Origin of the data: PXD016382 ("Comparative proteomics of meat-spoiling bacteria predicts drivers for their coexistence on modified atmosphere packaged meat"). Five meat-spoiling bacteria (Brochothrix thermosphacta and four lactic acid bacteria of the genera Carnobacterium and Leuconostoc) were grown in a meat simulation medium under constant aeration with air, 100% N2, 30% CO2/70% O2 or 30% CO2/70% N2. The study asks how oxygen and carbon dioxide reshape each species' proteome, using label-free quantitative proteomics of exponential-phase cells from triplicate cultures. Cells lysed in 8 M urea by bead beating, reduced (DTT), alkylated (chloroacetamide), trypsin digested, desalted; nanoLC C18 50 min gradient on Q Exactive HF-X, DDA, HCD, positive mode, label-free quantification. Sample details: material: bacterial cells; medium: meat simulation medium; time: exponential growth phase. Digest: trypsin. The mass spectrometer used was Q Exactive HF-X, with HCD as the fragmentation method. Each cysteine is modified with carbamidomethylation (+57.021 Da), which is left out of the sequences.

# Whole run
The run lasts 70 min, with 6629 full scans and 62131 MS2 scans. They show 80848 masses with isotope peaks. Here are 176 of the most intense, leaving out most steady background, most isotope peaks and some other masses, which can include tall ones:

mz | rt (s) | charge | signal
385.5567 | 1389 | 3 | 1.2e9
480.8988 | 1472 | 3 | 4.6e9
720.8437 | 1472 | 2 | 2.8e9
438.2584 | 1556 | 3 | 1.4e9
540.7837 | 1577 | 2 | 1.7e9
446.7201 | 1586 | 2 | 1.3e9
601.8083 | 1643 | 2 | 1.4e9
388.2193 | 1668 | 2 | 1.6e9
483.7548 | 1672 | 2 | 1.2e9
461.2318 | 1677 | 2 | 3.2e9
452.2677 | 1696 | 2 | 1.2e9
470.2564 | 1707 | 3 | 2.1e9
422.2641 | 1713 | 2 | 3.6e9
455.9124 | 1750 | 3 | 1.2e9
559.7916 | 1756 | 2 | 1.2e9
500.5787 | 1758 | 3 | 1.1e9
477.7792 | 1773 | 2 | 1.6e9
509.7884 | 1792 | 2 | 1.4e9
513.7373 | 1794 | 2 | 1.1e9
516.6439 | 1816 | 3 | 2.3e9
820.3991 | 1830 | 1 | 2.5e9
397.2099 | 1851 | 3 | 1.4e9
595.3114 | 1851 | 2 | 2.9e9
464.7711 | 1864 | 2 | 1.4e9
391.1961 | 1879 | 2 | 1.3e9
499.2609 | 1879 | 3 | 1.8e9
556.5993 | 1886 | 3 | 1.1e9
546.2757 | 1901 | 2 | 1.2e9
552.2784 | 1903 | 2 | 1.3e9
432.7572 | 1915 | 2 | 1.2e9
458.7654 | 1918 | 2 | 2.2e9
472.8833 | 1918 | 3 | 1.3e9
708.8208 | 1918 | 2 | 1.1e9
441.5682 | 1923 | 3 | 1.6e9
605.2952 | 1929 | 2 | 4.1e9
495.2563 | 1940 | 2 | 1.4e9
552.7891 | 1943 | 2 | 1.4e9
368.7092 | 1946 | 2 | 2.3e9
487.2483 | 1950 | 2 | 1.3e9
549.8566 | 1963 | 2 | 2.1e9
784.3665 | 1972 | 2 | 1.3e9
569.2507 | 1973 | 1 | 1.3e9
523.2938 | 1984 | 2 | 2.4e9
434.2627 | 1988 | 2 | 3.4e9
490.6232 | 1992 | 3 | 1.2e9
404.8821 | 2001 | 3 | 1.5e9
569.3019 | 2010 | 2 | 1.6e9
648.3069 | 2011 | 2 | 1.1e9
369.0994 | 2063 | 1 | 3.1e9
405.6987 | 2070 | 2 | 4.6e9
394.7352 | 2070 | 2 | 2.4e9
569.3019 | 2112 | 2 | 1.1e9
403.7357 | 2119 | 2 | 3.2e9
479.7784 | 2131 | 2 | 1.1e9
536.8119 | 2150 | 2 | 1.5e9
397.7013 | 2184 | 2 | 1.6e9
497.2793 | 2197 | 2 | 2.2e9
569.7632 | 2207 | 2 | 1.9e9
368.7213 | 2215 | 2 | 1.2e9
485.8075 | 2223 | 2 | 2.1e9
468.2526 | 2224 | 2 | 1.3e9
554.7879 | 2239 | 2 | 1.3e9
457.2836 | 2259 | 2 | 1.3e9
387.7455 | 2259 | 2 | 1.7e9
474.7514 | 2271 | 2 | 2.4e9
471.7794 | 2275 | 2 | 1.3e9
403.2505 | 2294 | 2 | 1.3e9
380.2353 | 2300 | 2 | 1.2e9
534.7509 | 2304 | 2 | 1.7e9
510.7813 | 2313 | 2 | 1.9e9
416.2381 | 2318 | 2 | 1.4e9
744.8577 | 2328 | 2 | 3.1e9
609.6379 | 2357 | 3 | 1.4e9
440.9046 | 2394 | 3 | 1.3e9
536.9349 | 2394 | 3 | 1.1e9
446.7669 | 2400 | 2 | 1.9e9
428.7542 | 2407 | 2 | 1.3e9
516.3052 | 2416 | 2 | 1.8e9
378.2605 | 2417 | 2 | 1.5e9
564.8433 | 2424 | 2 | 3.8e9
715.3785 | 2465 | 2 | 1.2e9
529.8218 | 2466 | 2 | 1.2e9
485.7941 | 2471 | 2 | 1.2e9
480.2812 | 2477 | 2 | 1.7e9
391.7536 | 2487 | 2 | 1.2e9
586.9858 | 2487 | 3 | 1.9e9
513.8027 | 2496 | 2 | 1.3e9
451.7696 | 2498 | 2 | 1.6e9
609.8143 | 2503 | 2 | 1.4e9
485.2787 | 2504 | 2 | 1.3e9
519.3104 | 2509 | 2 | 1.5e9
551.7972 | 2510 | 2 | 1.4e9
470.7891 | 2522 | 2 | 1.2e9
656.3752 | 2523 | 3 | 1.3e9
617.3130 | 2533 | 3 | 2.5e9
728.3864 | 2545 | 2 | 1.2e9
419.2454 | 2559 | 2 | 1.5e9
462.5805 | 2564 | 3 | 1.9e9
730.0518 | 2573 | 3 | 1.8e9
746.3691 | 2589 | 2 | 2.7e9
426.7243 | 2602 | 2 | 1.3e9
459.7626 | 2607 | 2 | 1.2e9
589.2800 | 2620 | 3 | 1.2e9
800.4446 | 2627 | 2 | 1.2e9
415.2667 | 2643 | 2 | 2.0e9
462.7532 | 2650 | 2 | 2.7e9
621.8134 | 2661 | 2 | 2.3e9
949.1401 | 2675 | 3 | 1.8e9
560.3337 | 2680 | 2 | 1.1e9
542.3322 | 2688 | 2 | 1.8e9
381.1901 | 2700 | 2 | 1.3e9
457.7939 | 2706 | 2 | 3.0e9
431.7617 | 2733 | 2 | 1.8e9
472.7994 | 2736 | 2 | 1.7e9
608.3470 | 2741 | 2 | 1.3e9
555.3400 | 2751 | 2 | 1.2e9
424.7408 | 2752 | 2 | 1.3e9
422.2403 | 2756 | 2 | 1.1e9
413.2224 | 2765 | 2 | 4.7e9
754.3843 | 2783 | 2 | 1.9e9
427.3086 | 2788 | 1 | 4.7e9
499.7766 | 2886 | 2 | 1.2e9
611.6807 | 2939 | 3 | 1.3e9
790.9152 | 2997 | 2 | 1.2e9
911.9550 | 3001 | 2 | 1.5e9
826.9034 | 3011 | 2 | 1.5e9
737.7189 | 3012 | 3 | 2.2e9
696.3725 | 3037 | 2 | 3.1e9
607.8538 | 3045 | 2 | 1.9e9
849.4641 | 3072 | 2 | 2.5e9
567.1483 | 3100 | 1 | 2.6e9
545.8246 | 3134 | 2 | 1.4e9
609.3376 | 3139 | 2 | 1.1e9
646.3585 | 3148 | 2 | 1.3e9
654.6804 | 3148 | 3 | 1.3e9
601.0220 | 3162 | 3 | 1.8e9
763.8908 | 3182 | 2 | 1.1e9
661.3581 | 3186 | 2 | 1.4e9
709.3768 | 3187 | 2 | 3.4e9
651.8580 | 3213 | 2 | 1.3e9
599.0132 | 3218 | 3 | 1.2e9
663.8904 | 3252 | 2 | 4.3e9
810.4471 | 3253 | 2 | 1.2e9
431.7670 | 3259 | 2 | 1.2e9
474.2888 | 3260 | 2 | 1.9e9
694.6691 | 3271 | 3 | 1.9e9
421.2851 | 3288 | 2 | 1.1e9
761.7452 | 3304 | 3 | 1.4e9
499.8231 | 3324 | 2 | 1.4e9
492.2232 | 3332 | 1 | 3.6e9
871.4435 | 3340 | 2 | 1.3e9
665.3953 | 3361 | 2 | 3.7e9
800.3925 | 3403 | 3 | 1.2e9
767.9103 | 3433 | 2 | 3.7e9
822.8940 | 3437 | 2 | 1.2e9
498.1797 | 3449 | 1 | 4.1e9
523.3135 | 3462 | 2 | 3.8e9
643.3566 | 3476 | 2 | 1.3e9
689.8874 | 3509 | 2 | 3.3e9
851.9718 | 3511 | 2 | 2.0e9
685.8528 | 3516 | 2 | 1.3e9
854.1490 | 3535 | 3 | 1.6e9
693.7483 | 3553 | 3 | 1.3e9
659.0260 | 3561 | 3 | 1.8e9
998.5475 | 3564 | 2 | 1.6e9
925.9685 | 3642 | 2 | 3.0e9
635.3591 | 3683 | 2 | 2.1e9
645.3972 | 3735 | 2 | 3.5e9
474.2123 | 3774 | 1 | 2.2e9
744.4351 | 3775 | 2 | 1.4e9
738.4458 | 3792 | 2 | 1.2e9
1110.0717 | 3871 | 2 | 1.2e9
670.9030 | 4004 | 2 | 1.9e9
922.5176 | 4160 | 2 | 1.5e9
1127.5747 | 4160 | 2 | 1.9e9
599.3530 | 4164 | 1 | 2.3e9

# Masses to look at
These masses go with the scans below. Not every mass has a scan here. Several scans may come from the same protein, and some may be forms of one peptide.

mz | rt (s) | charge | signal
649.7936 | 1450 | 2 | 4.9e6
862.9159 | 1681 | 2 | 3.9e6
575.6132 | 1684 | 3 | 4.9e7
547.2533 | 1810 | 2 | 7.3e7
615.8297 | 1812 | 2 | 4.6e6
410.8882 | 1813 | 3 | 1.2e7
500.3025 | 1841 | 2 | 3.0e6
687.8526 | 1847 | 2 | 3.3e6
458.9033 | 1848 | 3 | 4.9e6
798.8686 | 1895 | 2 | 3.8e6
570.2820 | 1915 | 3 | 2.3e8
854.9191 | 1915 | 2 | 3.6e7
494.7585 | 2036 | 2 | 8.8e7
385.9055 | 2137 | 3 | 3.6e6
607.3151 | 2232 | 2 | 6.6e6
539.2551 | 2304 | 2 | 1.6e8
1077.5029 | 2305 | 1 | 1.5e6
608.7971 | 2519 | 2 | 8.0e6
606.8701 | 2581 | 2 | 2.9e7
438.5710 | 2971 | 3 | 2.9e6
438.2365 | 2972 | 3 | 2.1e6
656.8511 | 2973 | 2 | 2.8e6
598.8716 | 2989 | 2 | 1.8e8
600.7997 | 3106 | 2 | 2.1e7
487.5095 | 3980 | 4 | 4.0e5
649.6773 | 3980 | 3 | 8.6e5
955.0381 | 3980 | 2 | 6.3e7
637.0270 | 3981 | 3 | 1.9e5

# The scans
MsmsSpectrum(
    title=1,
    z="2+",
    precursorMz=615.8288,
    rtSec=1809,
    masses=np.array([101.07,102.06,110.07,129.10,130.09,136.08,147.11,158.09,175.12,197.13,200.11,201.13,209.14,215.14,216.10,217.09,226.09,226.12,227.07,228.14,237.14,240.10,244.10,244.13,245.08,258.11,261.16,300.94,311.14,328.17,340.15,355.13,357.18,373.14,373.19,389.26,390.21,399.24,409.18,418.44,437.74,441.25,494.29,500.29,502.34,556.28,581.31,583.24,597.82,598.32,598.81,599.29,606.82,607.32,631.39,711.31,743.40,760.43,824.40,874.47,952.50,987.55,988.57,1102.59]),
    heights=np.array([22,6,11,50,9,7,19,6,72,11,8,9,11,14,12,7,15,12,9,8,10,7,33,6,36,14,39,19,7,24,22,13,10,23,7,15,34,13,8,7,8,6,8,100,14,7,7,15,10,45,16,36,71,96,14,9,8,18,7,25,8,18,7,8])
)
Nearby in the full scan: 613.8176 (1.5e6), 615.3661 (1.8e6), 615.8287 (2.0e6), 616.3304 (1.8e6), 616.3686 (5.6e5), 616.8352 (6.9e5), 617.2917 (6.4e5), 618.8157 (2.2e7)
Proposed peptide: QDLNEELKNK - very strong
Fragment annotation:
101.07  a_1
102.06  imm E
129.10  y_1-H2O
130.09  y_1-NH3
147.11  y_1
216.10  a_2
226.09  b_2-H2O
227.07  b_2-NH3
244.10  b_2
244.13  y_2-NH3
261.16  y_2
340.15  b_3-NH3
355.13  int(NEE-H2O)
357.18  b_3
373.14  int(NEE)
389.26  y_3
437.74  y_7^2
494.29  y_8^2
502.34  y_4
583.24  b_5-NH3
606.82  precursor-H2O^2
607.32  precursor-NH3^2
631.39  y_5
711.31  b_6-H2O
743.40  y_6-NH3
760.43  y_6
824.40  b_7-H2O
874.47  y_7
952.50  b_8-H2O
987.55  y_8
1102.59  y_9

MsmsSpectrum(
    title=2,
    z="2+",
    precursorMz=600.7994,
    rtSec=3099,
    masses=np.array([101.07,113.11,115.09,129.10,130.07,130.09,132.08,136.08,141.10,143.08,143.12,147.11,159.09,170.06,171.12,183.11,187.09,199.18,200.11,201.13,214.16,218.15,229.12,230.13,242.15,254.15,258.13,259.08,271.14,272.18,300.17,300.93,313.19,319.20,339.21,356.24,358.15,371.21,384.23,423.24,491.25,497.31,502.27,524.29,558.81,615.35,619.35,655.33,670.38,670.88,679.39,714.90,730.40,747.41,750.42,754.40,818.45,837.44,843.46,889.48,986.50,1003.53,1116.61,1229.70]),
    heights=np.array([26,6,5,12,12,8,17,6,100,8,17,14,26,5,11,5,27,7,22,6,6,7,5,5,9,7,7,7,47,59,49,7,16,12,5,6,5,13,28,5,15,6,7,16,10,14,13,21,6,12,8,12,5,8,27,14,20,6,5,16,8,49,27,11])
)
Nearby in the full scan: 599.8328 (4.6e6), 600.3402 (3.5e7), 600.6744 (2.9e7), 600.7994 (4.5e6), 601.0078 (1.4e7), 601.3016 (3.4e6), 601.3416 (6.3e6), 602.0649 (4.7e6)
Proposed peptide: GLEM[Oxidation]VMTTFR - strong
Fragment annotation:
143.12  a_2
171.12  b_2
423.24  y_3
524.29  y_4
655.33  y_5
754.40  y_6
837.44  y_7-CH4SO
Probable co-eluting peptide: LWAAQLINAAQKGDTAK, 3+, precursor 600.34. Ions: y_1 147.11, y_2 218.15, b_2 300.17, y_3 319.20, b_3 371.21, y_5 491.25, y_6 619.35, y_7 747.41, y_8 818.45, y_9 889.48, y_10 1003.53, y_11 1116.61, y_12 1229.70

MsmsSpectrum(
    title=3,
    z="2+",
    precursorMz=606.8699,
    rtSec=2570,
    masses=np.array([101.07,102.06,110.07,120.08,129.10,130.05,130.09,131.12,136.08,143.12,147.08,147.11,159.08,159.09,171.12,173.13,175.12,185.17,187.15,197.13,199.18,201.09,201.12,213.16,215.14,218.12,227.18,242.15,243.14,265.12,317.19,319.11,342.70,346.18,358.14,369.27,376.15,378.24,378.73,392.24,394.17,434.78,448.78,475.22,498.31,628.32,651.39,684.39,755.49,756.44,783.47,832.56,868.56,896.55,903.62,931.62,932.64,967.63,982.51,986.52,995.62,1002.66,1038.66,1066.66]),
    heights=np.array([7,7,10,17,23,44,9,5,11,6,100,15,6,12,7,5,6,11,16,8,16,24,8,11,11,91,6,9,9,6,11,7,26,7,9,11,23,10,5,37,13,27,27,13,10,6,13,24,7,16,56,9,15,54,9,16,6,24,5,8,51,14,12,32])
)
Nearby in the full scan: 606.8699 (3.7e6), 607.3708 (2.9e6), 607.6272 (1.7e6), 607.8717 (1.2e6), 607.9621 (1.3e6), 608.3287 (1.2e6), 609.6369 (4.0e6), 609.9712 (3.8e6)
Proposed peptide: VLRPAM[Oxidation]VIVAQ - very strong
Fragment annotation:
101.07  imm Q
130.05  y_1-NH3
143.12  int(VA-CO)
147.08  y_1
171.12  int(VA)
185.17  a_2
201.09  y_2-NH3
213.16  b_2
218.12  y_2
317.19  y_3
342.70  b_6^2
369.27  b_3
392.24  b_7^2
448.78  b_8^2
498.31  b_9^2
684.39  b_6
783.47  b_7
832.56  b_8-CH4SO
868.56  a_8
896.55  b_8
931.62  b_9-CH4SO
967.63  a_9
995.62  b_9
1002.66  b_10-CH4SO
1038.66  a_10
1066.66  b_10

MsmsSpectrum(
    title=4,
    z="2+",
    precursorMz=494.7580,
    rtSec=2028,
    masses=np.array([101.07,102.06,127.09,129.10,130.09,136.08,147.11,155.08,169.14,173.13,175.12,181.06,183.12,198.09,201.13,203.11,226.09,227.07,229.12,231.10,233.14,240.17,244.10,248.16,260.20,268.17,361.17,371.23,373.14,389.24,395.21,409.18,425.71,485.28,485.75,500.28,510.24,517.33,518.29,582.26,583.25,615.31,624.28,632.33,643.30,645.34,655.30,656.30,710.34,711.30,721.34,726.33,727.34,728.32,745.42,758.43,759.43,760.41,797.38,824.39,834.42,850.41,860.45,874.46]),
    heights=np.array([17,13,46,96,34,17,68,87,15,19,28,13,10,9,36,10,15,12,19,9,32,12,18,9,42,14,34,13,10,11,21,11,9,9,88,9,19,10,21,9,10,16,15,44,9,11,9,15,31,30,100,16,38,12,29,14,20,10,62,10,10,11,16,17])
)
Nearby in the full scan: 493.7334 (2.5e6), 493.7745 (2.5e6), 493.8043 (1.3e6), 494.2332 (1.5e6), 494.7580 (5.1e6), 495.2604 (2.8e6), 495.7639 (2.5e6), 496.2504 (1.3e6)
Relative to scan 1, this peptide measures about 242.14 Da lighter. The peaks in common include that scan's b_2 and y_1. Moved by the same mass: that scan's y_4 to 260.20 (y_2 here), y_5 to 389.24 (y_3 here), y_6 to 518.29 (y_4 here), y_7 to 632.33 (y_5 here), y_8 to 745.42 (y_6 here).
Proposed peptide: QDLNEELK - very strong
Fragment annotation:
101.07  a_1
102.06  imm E
129.10  y_1-H2O
130.09  y_1-NH3
147.11  y_1
226.09  b_2-H2O
227.07  b_2-NH3
244.10  b_2
260.20  y_2
371.23  y_3-H2O
373.14  int(NEE)
389.24  y_3
485.75  precursor-H2O^2
500.28  y_4-H2O
518.29  y_4
582.26  b_5-H2O
583.25  b_5-NH3
615.31  y_5-NH3
632.33  y_5
711.30  b_6-H2O
745.42  y_6
824.39  b_7-H2O
860.45  y_7

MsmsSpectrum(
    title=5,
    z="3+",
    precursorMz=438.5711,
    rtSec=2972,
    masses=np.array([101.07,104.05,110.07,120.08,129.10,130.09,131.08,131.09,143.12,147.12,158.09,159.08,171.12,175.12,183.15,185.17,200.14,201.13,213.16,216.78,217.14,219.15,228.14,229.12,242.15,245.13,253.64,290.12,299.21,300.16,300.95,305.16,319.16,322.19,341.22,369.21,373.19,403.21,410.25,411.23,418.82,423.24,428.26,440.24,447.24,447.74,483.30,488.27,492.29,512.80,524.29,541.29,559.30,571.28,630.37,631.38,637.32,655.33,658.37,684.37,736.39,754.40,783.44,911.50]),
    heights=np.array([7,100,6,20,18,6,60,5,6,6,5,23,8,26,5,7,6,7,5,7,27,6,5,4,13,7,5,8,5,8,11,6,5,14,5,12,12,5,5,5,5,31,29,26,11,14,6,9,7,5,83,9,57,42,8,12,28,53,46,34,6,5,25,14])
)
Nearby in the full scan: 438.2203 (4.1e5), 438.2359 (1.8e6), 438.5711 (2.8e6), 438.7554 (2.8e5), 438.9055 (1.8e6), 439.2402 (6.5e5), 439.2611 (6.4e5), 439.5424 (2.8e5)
Proposed peptide: KGLEMVMTTFR at M+1 - very strong
Fragment annotation:
104.05  imm M
120.08  imm F
143.12  int(GL-CO)
158.09  y_1-NH3
171.12  int(GL)
175.12  y_1
253.64  y_4-H2O^2
299.21  b_3
300.16  int(GLE)
305.16  y_2-NH3
319.16  y_5-H2O^2
322.19  y_2
410.25  b_4-H2O
411.23  b_4-NH3
423.24  y_3
428.26  b_4
524.29  y_4
541.29  b_5-H2O
559.30  b_5
637.32  y_5-H2O
655.33  y_5
658.37  b_6
736.39  y_6-H2O
754.40  y_6

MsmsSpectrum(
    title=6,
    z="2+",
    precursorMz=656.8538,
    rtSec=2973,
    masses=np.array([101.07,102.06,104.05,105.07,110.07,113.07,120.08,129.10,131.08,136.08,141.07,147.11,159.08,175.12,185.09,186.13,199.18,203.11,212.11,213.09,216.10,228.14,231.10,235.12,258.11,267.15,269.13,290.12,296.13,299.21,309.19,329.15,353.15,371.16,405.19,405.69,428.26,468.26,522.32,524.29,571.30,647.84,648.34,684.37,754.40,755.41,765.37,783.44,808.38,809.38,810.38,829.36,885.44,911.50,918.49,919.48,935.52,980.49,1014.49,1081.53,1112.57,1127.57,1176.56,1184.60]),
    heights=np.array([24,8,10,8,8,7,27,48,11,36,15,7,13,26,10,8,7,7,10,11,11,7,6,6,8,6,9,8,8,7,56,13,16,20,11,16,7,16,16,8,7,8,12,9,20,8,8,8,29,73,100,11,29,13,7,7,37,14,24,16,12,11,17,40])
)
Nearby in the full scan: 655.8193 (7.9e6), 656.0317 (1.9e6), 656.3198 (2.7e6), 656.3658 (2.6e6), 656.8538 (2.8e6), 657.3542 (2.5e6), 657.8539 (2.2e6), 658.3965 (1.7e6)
Proposed peptide: KGLEMVMTTFR - very strong
Fragment annotation:
102.06  imm E
104.05  imm M
120.08  imm F
175.12  y_1
186.13  b_2
299.21  b_3
428.26  b_4
524.29  y_4
647.84  precursor-H2O^2
648.34  precursor-NH3^2
754.40  y_6
885.44  y_7
1014.49  y_8
1127.57  y_9
1184.60  y_10

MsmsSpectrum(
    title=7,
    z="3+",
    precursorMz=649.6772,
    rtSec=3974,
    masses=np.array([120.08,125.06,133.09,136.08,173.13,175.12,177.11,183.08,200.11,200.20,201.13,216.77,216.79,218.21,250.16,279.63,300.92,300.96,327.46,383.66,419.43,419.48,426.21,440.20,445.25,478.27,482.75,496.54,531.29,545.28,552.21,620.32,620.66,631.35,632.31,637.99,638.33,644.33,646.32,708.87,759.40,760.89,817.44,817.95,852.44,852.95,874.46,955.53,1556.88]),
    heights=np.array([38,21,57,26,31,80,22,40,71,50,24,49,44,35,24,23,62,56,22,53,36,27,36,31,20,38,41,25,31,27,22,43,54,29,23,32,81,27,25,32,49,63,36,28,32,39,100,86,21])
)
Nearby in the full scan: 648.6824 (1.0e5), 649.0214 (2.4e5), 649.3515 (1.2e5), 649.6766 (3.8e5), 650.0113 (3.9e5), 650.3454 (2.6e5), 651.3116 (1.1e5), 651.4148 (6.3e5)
Proposed peptide: AQNLATELLPVIDNLER plus a calcium ion in place of two protons (+37.947 Da), site not determined - strong
Fragment annotation:
175.12  y_1
183.08  b_2-NH3
200.11  b_2
478.27  y_8^2
531.29  y_4
646.32  y_5
759.40  y_6
760.89  y_13^2
817.44  y_14^2
874.46  y_15^2
955.53  y_8

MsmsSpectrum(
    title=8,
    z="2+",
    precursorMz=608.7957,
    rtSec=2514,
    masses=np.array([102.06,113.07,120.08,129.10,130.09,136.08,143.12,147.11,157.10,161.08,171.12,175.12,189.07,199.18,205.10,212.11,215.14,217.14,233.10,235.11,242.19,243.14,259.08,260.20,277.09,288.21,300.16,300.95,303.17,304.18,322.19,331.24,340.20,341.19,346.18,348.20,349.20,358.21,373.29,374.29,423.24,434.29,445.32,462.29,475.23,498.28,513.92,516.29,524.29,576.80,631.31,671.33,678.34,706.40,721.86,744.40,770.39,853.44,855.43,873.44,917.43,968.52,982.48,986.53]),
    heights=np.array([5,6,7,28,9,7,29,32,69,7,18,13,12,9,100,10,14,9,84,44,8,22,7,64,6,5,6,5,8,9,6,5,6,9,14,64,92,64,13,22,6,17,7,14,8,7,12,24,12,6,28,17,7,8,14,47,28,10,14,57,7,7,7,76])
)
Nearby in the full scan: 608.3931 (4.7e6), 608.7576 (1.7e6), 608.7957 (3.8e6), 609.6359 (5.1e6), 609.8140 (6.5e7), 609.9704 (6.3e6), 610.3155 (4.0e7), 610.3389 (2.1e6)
Against scan 2, this peptide measures about 15.99 Da heavier. The peaks in common include that scan's b_2, y_3 and y_4. Moved by the same mass: scan 2's y_5 to 671.33, y_6 to 770.39.
Proposed peptide: GLEM[Oxidation]VM[Oxidation]TTFR - strong
Fragment annotation:
102.06  imm E
120.08  imm F
143.12  a_2
171.12  b_2
175.12  y_1
300.16  b_3
322.19  y_2
423.24  y_3
524.29  y_4
576.80  precursor-CH4SO^2
671.33  y_5
706.40  y_6-CH4SO
770.39  y_6
917.43  y_7
982.48  y_8-CH4SO

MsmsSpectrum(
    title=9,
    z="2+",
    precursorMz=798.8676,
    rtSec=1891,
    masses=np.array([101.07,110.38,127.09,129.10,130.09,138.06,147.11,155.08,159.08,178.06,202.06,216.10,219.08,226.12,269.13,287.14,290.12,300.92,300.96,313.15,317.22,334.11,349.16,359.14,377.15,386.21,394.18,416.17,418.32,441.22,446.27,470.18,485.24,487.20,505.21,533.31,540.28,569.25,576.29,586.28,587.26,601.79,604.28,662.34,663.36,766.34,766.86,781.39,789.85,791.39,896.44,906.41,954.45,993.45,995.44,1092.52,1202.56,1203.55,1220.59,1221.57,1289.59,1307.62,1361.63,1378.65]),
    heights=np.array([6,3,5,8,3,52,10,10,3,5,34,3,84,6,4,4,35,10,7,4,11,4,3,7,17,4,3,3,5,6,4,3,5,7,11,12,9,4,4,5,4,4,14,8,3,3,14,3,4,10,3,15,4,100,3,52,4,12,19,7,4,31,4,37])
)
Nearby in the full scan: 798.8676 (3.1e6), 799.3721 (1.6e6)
Proposed peptide: AM[Oxidation]ASQVSDEESEGLK - very strong
Fragment annotation:
101.07  imm Q
129.10  y_1-H2O
130.09  y_1-NH3
147.11  y_1
155.08  b_2-CH4SO
159.08  int(AS)
216.10  int(SQ)
219.08  b_2
226.12  b_3-CH4SO
269.13  int(ASQ-H2O)
287.14  int(ASQ)
290.12  b_3
313.15  b_4-CH4SO
317.22  y_3
349.16  a_4
359.14  b_4-H2O
377.15  b_4
386.21  int(ASQV)
446.27  y_4
487.20  b_5-H2O
505.21  b_5
540.28  b_6-CH4SO
576.29  a_6
586.28  b_6-H2O
587.26  b_6-NH3
601.79  y_11-H2O^2
604.28  b_6
662.34  y_6
789.85  precursor-H2O^2
791.39  y_7
906.41  y_8
993.45  y_9
1092.52  y_10
1202.56  y_11-H2O
1203.55  y_11-NH3
1220.59  y_11
1289.59  y_12-H2O
1307.62  y_12
1361.63  y_13-NH3
1378.65  y_13

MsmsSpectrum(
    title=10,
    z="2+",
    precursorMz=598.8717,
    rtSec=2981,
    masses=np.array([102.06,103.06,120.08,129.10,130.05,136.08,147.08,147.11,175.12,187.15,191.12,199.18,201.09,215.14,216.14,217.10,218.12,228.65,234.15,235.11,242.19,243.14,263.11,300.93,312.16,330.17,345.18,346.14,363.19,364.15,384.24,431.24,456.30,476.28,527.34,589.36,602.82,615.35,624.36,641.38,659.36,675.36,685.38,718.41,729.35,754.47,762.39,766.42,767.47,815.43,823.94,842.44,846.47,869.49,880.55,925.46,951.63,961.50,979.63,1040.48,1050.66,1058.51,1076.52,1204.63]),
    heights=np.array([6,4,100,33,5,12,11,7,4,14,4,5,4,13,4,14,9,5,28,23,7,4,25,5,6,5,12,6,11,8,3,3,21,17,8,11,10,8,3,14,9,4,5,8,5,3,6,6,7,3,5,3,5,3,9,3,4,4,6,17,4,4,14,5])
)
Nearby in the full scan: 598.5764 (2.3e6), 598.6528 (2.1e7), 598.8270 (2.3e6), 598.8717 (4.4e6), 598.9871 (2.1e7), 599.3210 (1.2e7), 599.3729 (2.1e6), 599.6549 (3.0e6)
Relative to scan 3, this peptide measures about 16.00 Da lighter. Recurring here: scan 3's y_1 and y_2. Moved by the same mass, divided by the ion's charge: that scan's b_7 to 767.47, b_7^2 to 384.24, b_8 to 880.55, b_9 to 979.63, b_10 to 1050.66.
Proposed peptide: VLRPAMVIVAQ - strong
Fragment annotation:
130.05  y_1-NH3
147.08  y_1
201.09  y_2-NH3
218.12  y_2
384.24  b_7^2
767.47  b_7
880.55  b_8
951.63  a_9
979.63  b_9
1050.66  b_10

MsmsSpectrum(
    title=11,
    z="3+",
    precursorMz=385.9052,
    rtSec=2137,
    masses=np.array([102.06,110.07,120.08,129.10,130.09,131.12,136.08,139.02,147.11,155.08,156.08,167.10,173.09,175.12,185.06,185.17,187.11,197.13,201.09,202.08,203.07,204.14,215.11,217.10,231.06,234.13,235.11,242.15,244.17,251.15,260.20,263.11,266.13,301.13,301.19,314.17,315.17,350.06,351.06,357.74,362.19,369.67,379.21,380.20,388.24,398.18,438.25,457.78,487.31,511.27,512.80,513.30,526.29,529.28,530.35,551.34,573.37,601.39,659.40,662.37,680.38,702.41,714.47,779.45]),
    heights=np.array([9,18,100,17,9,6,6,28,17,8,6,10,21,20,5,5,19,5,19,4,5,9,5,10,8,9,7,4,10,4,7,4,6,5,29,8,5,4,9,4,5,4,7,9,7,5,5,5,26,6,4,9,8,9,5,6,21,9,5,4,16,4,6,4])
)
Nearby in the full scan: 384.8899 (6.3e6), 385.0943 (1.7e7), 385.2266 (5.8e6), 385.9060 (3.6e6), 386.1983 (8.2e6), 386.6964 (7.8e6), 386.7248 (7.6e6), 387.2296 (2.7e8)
Proposed peptide: LQAELANIRK - strong
Fragment annotation:
102.06  imm E
129.10  y_1-H2O
130.09  y_1-NH3
147.11  y_1
242.15  b_2
357.74  y_6^2
457.78  y_8^2
512.80  y_9-H2O^2
513.30  y_9-NH3^2
530.35  y_4
601.39  y_5
714.47  y_6

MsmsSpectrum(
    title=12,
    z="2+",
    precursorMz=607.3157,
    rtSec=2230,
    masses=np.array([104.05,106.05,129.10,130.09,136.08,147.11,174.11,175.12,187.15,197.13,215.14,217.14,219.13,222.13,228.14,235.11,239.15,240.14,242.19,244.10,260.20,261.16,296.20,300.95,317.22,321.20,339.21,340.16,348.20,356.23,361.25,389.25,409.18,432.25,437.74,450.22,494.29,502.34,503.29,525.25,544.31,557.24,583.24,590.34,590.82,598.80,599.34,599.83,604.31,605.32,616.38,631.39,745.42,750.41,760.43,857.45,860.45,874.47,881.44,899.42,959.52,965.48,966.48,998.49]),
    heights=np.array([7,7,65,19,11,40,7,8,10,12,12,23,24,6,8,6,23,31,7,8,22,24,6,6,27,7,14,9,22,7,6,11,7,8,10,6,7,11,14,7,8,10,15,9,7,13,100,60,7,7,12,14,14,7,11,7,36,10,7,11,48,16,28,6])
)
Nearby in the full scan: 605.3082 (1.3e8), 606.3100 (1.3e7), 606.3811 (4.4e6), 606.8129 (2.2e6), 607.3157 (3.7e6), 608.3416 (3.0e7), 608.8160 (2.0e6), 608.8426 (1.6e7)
Compared with scan 1, the neutral mass is about 17.03 Da lighter. Shared peaks include scan 1's y_1, y_2, y_3, y_4, y_5, y_6, y_7 and y_7^2. Shifted by that mass: that scan's b_3 to 340.16.
Proposed peptide: [Gln->pyro-Glu]-QDLNEELKNK - very strong
Fragment annotation:
129.10  y_1-H2O
130.09  y_1-NH3
147.11  y_1
261.16  y_2
340.16  b_3
389.25  y_3
437.74  y_7^2
502.34  y_4
525.25  b_9-H2O^2
583.24  b_5
598.80  precursor-NH3^2
631.39  y_5
760.43  y_6
857.45  y_7-NH3
874.47  y_7

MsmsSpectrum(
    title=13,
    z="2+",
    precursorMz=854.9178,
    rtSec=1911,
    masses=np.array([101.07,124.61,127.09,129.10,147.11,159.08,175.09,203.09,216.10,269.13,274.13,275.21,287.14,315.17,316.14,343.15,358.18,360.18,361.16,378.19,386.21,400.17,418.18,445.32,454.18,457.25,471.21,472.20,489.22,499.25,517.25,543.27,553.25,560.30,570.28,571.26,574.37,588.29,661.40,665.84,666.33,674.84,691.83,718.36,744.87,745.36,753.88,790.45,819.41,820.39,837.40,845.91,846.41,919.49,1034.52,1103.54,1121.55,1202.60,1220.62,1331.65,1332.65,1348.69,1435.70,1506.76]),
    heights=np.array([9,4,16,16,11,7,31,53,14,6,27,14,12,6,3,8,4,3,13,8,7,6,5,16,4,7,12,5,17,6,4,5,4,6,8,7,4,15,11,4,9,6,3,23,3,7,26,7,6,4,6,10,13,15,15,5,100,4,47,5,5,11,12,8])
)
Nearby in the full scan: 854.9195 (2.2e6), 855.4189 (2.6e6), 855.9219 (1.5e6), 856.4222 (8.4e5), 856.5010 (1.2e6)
Proposed peptide: AMASQVSDEESEGLKK - very strong
Fragment annotation:
101.07  imm Q
129.10  y_1-H2O
147.11  y_1
159.08  int(AS)
175.09  a_2
203.09  b_2
216.10  int(SQ)
269.13  int(ASQ-H2O)
274.13  b_3
275.21  y_2
287.14  int(ASQ)
315.17  int(SQV)
343.15  b_4-H2O
361.16  b_4
386.21  int(ASQV)
418.18  int(MASQ)
445.32  y_4
471.21  b_5-H2O
489.22  b_5
560.30  a_6
570.28  b_6-H2O
571.26  b_6-NH3
574.37  y_5
588.29  b_6
661.40  y_6
665.84  y_12-H2O^2
666.33  y_12-NH3^2
674.84  y_12^2
718.36  y_13^2
744.87  y_14-H2O^2
745.36  y_14-NH3^2
753.88  y_14^2
819.41  y_15^2
845.91  precursor-H2O^2
846.41  precursor-NH3^2
919.49  y_8
1034.52  y_9
1103.54  y_10-H2O
1121.55  y_10
1202.60  y_11-H2O
1220.62  y_11
1331.65  y_12-NH3
1332.65  y_12-NH3 13C
1348.69  y_12
1435.70  y_13
1506.76  y_14

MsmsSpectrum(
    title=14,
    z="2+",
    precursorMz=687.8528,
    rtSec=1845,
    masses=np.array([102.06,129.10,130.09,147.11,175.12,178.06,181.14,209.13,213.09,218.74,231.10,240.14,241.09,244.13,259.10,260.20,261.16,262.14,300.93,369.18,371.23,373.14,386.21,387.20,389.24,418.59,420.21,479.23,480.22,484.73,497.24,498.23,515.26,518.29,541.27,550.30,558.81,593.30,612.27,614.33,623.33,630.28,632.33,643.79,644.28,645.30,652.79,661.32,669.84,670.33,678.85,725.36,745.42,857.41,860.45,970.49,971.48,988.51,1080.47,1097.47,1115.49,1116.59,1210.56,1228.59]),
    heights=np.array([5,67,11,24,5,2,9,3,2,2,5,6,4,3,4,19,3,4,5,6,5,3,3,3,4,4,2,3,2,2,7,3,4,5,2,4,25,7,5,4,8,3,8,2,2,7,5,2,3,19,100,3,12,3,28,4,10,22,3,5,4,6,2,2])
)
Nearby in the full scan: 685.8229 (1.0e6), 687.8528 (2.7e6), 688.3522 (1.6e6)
Against scan 4, this peptide measures about 386.19 Da heavier. Recurring here: scan 4's y_1, y_2, y_3, y_4, y_5, y_6 and y_7. Shifted by that mass: scan 4's b_2 to 630.28 (b_5 here).
Proposed peptide: EEKQDLNEELK - very strong
Fragment annotation:
102.06  a_1
129.10  y_1-H2O
130.09  y_1-NH3
147.11  y_1
231.10  a_2
241.09  b_2-H2O
259.10  b_2
260.20  y_2
369.18  b_3-H2O
371.23  y_3-H2O
373.14  int(NEE)
386.21  int(EKQ)
387.20  b_3
389.24  y_3
484.73  b_8-H2O^2
497.24  b_4-H2O
515.26  b_4
518.29  y_4
550.30  y_9-NH3^2
558.81  y_9^2
612.27  b_5-H2O
614.33  y_5-H2O
623.33  y_10^2
630.28  b_5
632.33  y_5
678.85  precursor-H2O^2
725.36  b_6-H2O
745.42  y_6
857.41  b_7
860.45  y_7
970.49  y_8-H2O
971.48  y_8-NH3
988.51  y_8
1228.59  b_10

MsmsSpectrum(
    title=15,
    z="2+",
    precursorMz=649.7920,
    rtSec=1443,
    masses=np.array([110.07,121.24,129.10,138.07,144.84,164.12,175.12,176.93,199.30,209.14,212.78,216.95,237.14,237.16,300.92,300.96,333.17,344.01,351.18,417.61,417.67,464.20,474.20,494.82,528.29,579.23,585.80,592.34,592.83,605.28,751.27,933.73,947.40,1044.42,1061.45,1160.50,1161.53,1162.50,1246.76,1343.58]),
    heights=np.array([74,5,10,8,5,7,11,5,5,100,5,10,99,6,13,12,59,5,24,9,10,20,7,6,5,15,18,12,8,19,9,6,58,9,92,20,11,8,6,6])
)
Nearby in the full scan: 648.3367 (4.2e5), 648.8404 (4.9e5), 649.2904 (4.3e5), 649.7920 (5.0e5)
Proposed peptide: unassigned

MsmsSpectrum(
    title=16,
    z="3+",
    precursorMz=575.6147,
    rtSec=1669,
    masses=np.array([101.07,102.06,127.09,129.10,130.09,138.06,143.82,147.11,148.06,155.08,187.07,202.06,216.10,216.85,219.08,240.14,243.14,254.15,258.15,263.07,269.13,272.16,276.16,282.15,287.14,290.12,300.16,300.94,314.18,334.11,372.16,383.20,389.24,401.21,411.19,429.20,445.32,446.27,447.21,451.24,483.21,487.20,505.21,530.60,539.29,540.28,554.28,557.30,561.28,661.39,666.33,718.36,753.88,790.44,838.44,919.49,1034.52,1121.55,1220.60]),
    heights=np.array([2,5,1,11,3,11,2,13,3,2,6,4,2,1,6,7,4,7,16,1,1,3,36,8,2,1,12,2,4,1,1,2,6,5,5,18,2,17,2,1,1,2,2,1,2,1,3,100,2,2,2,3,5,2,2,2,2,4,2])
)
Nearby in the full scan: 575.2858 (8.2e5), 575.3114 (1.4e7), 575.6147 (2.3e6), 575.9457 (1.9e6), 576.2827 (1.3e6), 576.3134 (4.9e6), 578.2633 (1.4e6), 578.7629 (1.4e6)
Against scan 13, the neutral mass is about 16.00 Da heavier. Recurring here: scan 13's y_4, y_6, y_8, y_9, y_10, y_11, y_13^2 and y_14^2. Moved by the same mass: scan 13's b_2 to 219.08, b_3 to 290.12, b_5 to 505.21.
Proposed peptide: AM[Oxidation]ASQVSDEESEGLKK - strong
Fragment annotation:
101.07  imm Q
102.06  imm E
129.10  y_1-H2O
130.09  y_1-NH3
147.11  y_1
155.08  b_2-CH4SO
219.08  b_2
290.12  b_3
445.32  y_4
451.24  y_8-H2O^2
487.20  b_5-H2O
505.21  b_5
540.28  b_6-CH4SO
554.28  precursor-CH4SO^3
561.28  y_10^2
661.39  y_6
666.33  y_12-NH3^2
718.36  y_13^2
753.88  y_14^2
790.44  y_7
919.49  y_8
1034.52  y_9
1121.55  y_10
1220.60  y_11

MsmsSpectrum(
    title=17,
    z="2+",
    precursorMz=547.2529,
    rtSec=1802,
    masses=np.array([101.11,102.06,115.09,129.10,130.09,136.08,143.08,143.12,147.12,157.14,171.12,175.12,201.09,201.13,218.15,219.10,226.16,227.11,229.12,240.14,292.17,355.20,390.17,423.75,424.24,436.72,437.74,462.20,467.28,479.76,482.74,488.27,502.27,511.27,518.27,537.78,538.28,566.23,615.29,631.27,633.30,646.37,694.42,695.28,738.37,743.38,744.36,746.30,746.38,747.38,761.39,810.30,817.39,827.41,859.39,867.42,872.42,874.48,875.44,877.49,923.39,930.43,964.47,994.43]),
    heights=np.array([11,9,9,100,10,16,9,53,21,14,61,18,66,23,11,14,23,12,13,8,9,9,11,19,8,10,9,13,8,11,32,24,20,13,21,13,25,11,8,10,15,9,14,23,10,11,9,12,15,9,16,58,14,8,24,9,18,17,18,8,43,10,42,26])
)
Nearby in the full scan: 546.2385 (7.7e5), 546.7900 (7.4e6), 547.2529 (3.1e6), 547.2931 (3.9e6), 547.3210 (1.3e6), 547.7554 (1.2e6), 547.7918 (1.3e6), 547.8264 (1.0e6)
Proposed peptide: VALDEM[Oxidation]EDR - very strong
Fragment annotation:
102.06  imm E
143.12  a_2
171.12  b_2
175.12  y_1
462.20  y_7^2
566.23  y_4
631.27  y_5-CH4SO
695.28  y_5
746.30  y_6-CH4SO
810.30  y_6
859.39  y_7-CH4SO
923.39  y_7
930.43  y_8-CH4SO
994.43  y_8
Probable co-eluting peptide: KPEYKDIEA, 2+, precursor 546.79. Ions: y_2 219.10, b_2 226.16, b_3 355.20, b_5 646.37, y_6 738.37, b_6 761.39, y_7 867.42, b_7 874.48, y_8 964.47

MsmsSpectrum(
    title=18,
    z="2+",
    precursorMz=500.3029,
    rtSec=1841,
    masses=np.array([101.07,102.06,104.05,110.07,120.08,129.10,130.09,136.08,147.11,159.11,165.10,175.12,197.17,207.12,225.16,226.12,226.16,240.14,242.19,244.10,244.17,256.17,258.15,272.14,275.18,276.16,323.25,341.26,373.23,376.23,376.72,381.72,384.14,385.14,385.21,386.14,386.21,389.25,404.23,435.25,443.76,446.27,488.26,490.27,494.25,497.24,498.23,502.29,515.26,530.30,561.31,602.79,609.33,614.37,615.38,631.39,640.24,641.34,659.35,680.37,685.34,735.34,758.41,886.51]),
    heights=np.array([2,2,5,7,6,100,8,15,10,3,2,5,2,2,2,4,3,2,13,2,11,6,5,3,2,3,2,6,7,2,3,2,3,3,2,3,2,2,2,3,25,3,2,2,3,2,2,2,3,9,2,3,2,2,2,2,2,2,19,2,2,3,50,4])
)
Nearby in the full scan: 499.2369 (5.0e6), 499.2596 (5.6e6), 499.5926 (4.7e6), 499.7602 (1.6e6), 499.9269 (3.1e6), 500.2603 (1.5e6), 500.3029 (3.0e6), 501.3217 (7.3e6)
Proposed peptide: no reliable match

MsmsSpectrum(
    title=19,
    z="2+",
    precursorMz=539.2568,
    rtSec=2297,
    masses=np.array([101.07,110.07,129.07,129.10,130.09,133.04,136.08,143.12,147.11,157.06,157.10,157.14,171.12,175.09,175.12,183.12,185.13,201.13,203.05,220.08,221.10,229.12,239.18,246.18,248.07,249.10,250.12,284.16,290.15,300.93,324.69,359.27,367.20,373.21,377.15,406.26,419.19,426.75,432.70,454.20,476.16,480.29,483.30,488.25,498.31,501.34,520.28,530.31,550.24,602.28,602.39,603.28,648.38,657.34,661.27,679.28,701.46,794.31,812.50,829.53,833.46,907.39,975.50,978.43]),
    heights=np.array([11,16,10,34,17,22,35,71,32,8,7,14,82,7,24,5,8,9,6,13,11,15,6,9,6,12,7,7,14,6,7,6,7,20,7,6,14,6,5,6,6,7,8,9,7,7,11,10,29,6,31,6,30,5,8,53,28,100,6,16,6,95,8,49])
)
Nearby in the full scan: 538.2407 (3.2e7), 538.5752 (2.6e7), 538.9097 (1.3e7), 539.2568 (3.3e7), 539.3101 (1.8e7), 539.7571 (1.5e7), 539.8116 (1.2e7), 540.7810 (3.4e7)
Against scan 17, this peptide measures about 15.99 Da lighter. Recurring here: scan 17's b_2 and y_1. Moved by the same mass, divided by the ion's charge: scan 17's y_4 to 550.24, y_5 to 679.28, y_6 to 794.31, y_7 to 907.39, y_7^2 to 454.20.
Proposed peptide: VALDEMEDR - very strong
Fragment annotation:
143.12  a_2
157.14  int(AL-CO)
171.12  b_2
175.12  y_1
185.13  int(AL)
201.13  int(LD-CO)
229.12  int(LD)
290.15  y_2
419.19  y_3
454.20  y_7^2
550.24  y_4
661.27  y_5-H2O
679.28  y_5
794.31  y_6
907.39  y_7
978.43  y_8
Probable co-eluting peptide: M[Oxidation]TQVTAALVK, 2+, precursor 539.31. Ions: y_1 147.11, y_2 246.18, b_2 249.10, y_3 359.27, b_3 377.15, y_5 501.34, y_6 602.39, y_7 701.46, y_8 829.53

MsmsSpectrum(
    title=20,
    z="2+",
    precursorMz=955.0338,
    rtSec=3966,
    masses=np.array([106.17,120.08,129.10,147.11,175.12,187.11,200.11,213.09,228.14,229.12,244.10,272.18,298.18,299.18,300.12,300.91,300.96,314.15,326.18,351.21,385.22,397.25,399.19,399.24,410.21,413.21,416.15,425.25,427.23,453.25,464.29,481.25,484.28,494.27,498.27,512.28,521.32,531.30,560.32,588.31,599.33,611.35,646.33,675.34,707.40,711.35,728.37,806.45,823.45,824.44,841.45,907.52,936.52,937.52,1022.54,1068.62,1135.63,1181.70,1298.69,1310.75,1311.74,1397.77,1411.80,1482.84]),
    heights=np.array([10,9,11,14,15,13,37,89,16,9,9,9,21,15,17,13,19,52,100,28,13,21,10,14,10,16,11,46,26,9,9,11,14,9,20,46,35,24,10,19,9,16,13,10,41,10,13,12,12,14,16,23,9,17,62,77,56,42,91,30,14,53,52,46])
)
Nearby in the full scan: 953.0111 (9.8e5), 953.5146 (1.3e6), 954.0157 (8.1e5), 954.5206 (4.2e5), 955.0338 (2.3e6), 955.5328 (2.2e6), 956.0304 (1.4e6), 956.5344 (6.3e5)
Compared with scan 7, this peptide measures about 37.96 Da lighter. Recurring here: scan 7's b_2, y_1, y_4 and y_5.
Proposed peptide: AQNLATELLPVIDNLER - very strong
Fragment annotation:
175.12  y_1
200.11  b_2
299.18  int(NLA)
314.15  b_3
399.24  y_3-H2O
410.21  b_4-NH3
425.25  int(PVID)
427.23  b_4
481.25  b_5-NH3
498.27  b_5
531.30  y_4
599.33  b_6
646.33  y_5
728.37  b_7
823.45  b_8-H2O
841.45  b_8
936.52  b_9-H2O
937.52  y_8-H2O
1068.62  y_9
1181.70  y_10
1310.75  y_11
1411.80  y_12
1482.84  y_13
Probable co-eluting peptide: VSPDIVYIDTVWGIGFK, 2+, precursor 955.02. Ions: y_1 147.11, b_2 187.11, y_3 351.21, b_4 399.19, y_4 464.29, b_5 512.28, y_5 521.32, b_6 611.35, y_6 707.40, y_8 907.52, y_9 1022.54, y_10 1135.63, y_11 1298.69, y_12 1397.77

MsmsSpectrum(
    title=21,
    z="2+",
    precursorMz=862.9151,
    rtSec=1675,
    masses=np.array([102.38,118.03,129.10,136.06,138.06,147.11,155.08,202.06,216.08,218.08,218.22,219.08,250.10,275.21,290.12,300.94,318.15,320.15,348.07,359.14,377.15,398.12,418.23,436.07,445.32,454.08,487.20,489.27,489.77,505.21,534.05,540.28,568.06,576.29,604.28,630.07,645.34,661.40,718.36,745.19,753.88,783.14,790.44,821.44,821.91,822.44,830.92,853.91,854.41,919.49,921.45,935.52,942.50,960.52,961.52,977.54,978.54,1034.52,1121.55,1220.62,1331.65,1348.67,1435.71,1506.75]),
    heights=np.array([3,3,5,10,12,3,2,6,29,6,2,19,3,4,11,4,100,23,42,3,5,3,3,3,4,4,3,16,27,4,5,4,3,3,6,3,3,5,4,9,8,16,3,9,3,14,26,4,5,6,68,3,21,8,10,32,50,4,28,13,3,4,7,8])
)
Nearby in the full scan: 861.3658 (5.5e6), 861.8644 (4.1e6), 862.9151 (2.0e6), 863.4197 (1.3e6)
The same neutral mass as scan 16, at another charge and at about the same time. Recurring here: scan 16's y_6, y_7, y_8, y_9, y_10, y_11, y_13^2 and y_14^2.
Proposed peptide: AM[Oxidation]ASQVSDEESEGLKK - very strong
Fragment annotation:
129.10  y_1-H2O
147.11  y_1
155.08  b_2-CH4SO
219.08  b_2
275.21  y_2
290.12  b_3
359.14  b_4-H2O
377.15  b_4
445.32  y_4
487.20  b_5-H2O
505.21  b_5
540.28  b_6-CH4SO
576.29  a_6
604.28  b_6
661.40  y_6
718.36  y_13^2
753.88  y_14^2
790.44  y_7
830.92  precursor-CH4SO^2
853.91  precursor-H2O^2
854.41  precursor-NH3^2
919.49  y_8
1034.52  y_9
1121.55  y_10
1220.62  y_11
1331.65  y_12-NH3
1348.67  y_12
1435.71  y_13
1506.75  y_14

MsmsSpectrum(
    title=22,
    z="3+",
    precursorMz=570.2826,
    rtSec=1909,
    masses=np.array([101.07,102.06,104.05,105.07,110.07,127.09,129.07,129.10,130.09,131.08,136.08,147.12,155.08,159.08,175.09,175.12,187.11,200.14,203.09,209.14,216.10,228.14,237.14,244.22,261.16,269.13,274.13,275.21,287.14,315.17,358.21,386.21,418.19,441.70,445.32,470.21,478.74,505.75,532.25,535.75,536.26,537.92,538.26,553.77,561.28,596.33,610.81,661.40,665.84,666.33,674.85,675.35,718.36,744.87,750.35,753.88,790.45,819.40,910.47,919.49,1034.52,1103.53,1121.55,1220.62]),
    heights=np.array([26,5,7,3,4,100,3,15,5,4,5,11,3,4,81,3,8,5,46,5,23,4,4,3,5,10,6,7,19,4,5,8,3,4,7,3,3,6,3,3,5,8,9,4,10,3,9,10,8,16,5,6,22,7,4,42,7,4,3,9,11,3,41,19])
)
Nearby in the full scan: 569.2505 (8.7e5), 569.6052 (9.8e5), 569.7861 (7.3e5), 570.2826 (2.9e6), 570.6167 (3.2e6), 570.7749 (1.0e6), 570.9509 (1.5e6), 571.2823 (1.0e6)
The same neutral mass as scan 13, in a different charge state and at about the same time. The peaks in common include scan 13's y_8, y_9, y_10, y_11, y_12^2, y_13^2, y_14^2 and y_15^2.
Proposed peptide: AMASQVSDEESEGLKK - very strong
Fragment annotation:
101.07  imm Q
102.06  imm E
104.05  imm M
129.10  y_1-H2O
130.09  y_1-NH3
131.08  int(AS-CO)
147.12  y_1
159.08  int(AS)
175.09  a_2
187.11  int(VS)
200.14  int(QV-CO)
203.09  b_2
216.10  int(SQ)
228.14  int(QV)
269.13  int(ASQ-H2O)
274.13  b_3
275.21  y_2
287.14  int(ASQ)
315.17  int(SQV)
386.21  int(ASQV)
445.32  y_4
561.28  y_10^2
610.81  y_11^2
661.40  y_6
665.84  y_12-H2O^2
666.33  y_12-NH3^2
674.85  y_12^2
675.35  y_12^2 13C
718.36  y_13^2
744.87  y_14-H2O^2
753.88  y_14^2
790.45  y_7
819.40  y_15^2
919.49  y_8
1034.52  y_9
1103.53  y_10-H2O
1121.55  y_10
1220.62  y_11

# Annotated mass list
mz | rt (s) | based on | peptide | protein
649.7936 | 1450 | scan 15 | not assigned | -
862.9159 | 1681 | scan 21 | AM[Oxidation]ASQVSDEESEGLKK | grpE
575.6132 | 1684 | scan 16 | AM[Oxidation]ASQVSDEESEGLKK | grpE
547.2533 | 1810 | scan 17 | VALDEM[Oxidation]EDR | grpE
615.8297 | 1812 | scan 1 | QDLNEELKNK | grpE
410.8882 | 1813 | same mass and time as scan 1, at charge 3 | QDLNEELKNK | grpE
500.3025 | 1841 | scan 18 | not assigned | -
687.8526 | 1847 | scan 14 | EEKQDLNEELK | grpE
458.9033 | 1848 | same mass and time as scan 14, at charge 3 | EEKQDLNEELK | grpE
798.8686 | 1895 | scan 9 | AM[Oxidation]ASQVSDEESEGLK | grpE
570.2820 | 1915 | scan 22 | AMASQVSDEESEGLKK | grpE
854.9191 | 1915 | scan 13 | AMASQVSDEESEGLKK | grpE
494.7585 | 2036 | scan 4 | QDLNEELK | grpE
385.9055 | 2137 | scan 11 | LQAELANIRK | grpE
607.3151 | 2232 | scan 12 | [Gln->pyro-Glu]-QDLNEELKNK | grpE
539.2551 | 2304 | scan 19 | VALDEMEDR | grpE
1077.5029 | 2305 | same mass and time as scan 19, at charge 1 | VALDEMEDR | grpE
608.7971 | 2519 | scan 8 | GLEM[Oxidation]VM[Oxidation]TTFR | grpE
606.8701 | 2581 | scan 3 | VLRPAM[Oxidation]VIVAQ | grpE
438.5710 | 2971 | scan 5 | KGLEMVMTTFR at M+1 | grpE
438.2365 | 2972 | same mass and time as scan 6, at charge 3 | KGLEMVMTTFR | grpE
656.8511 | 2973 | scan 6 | KGLEMVMTTFR | grpE
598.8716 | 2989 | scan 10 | VLRPAMVIVAQ | grpE
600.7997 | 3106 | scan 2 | GLEM[Oxidation]VMTTFR | grpE
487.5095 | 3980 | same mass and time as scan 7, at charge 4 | AQNLATELLPVIDNLER plus a calcium ion in place of two protons (+37.947 Da), site not determined | grpE
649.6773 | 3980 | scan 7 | AQNLATELLPVIDNLER, carrying a calcium ion in place of two protons (+37.947 Da) at an undetermined site | grpE
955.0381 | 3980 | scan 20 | AQNLATELLPVIDNLER | grpE
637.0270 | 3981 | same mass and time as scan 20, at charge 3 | AQNLATELLPVIDNLER | grpE

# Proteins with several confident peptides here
- Scans 1, 2, 3, 4, 5, 6, 7, 8, 9, 10, 11, 12, 13, 14, 16, 17, 19, 20, 21 and 22: 11 peptides of Protein GrpE (grpE, A0AAW9JZN9). These scans cover residues 4-16, 42-50, 54-63, 77-119 and 173-183 of its 183 residues.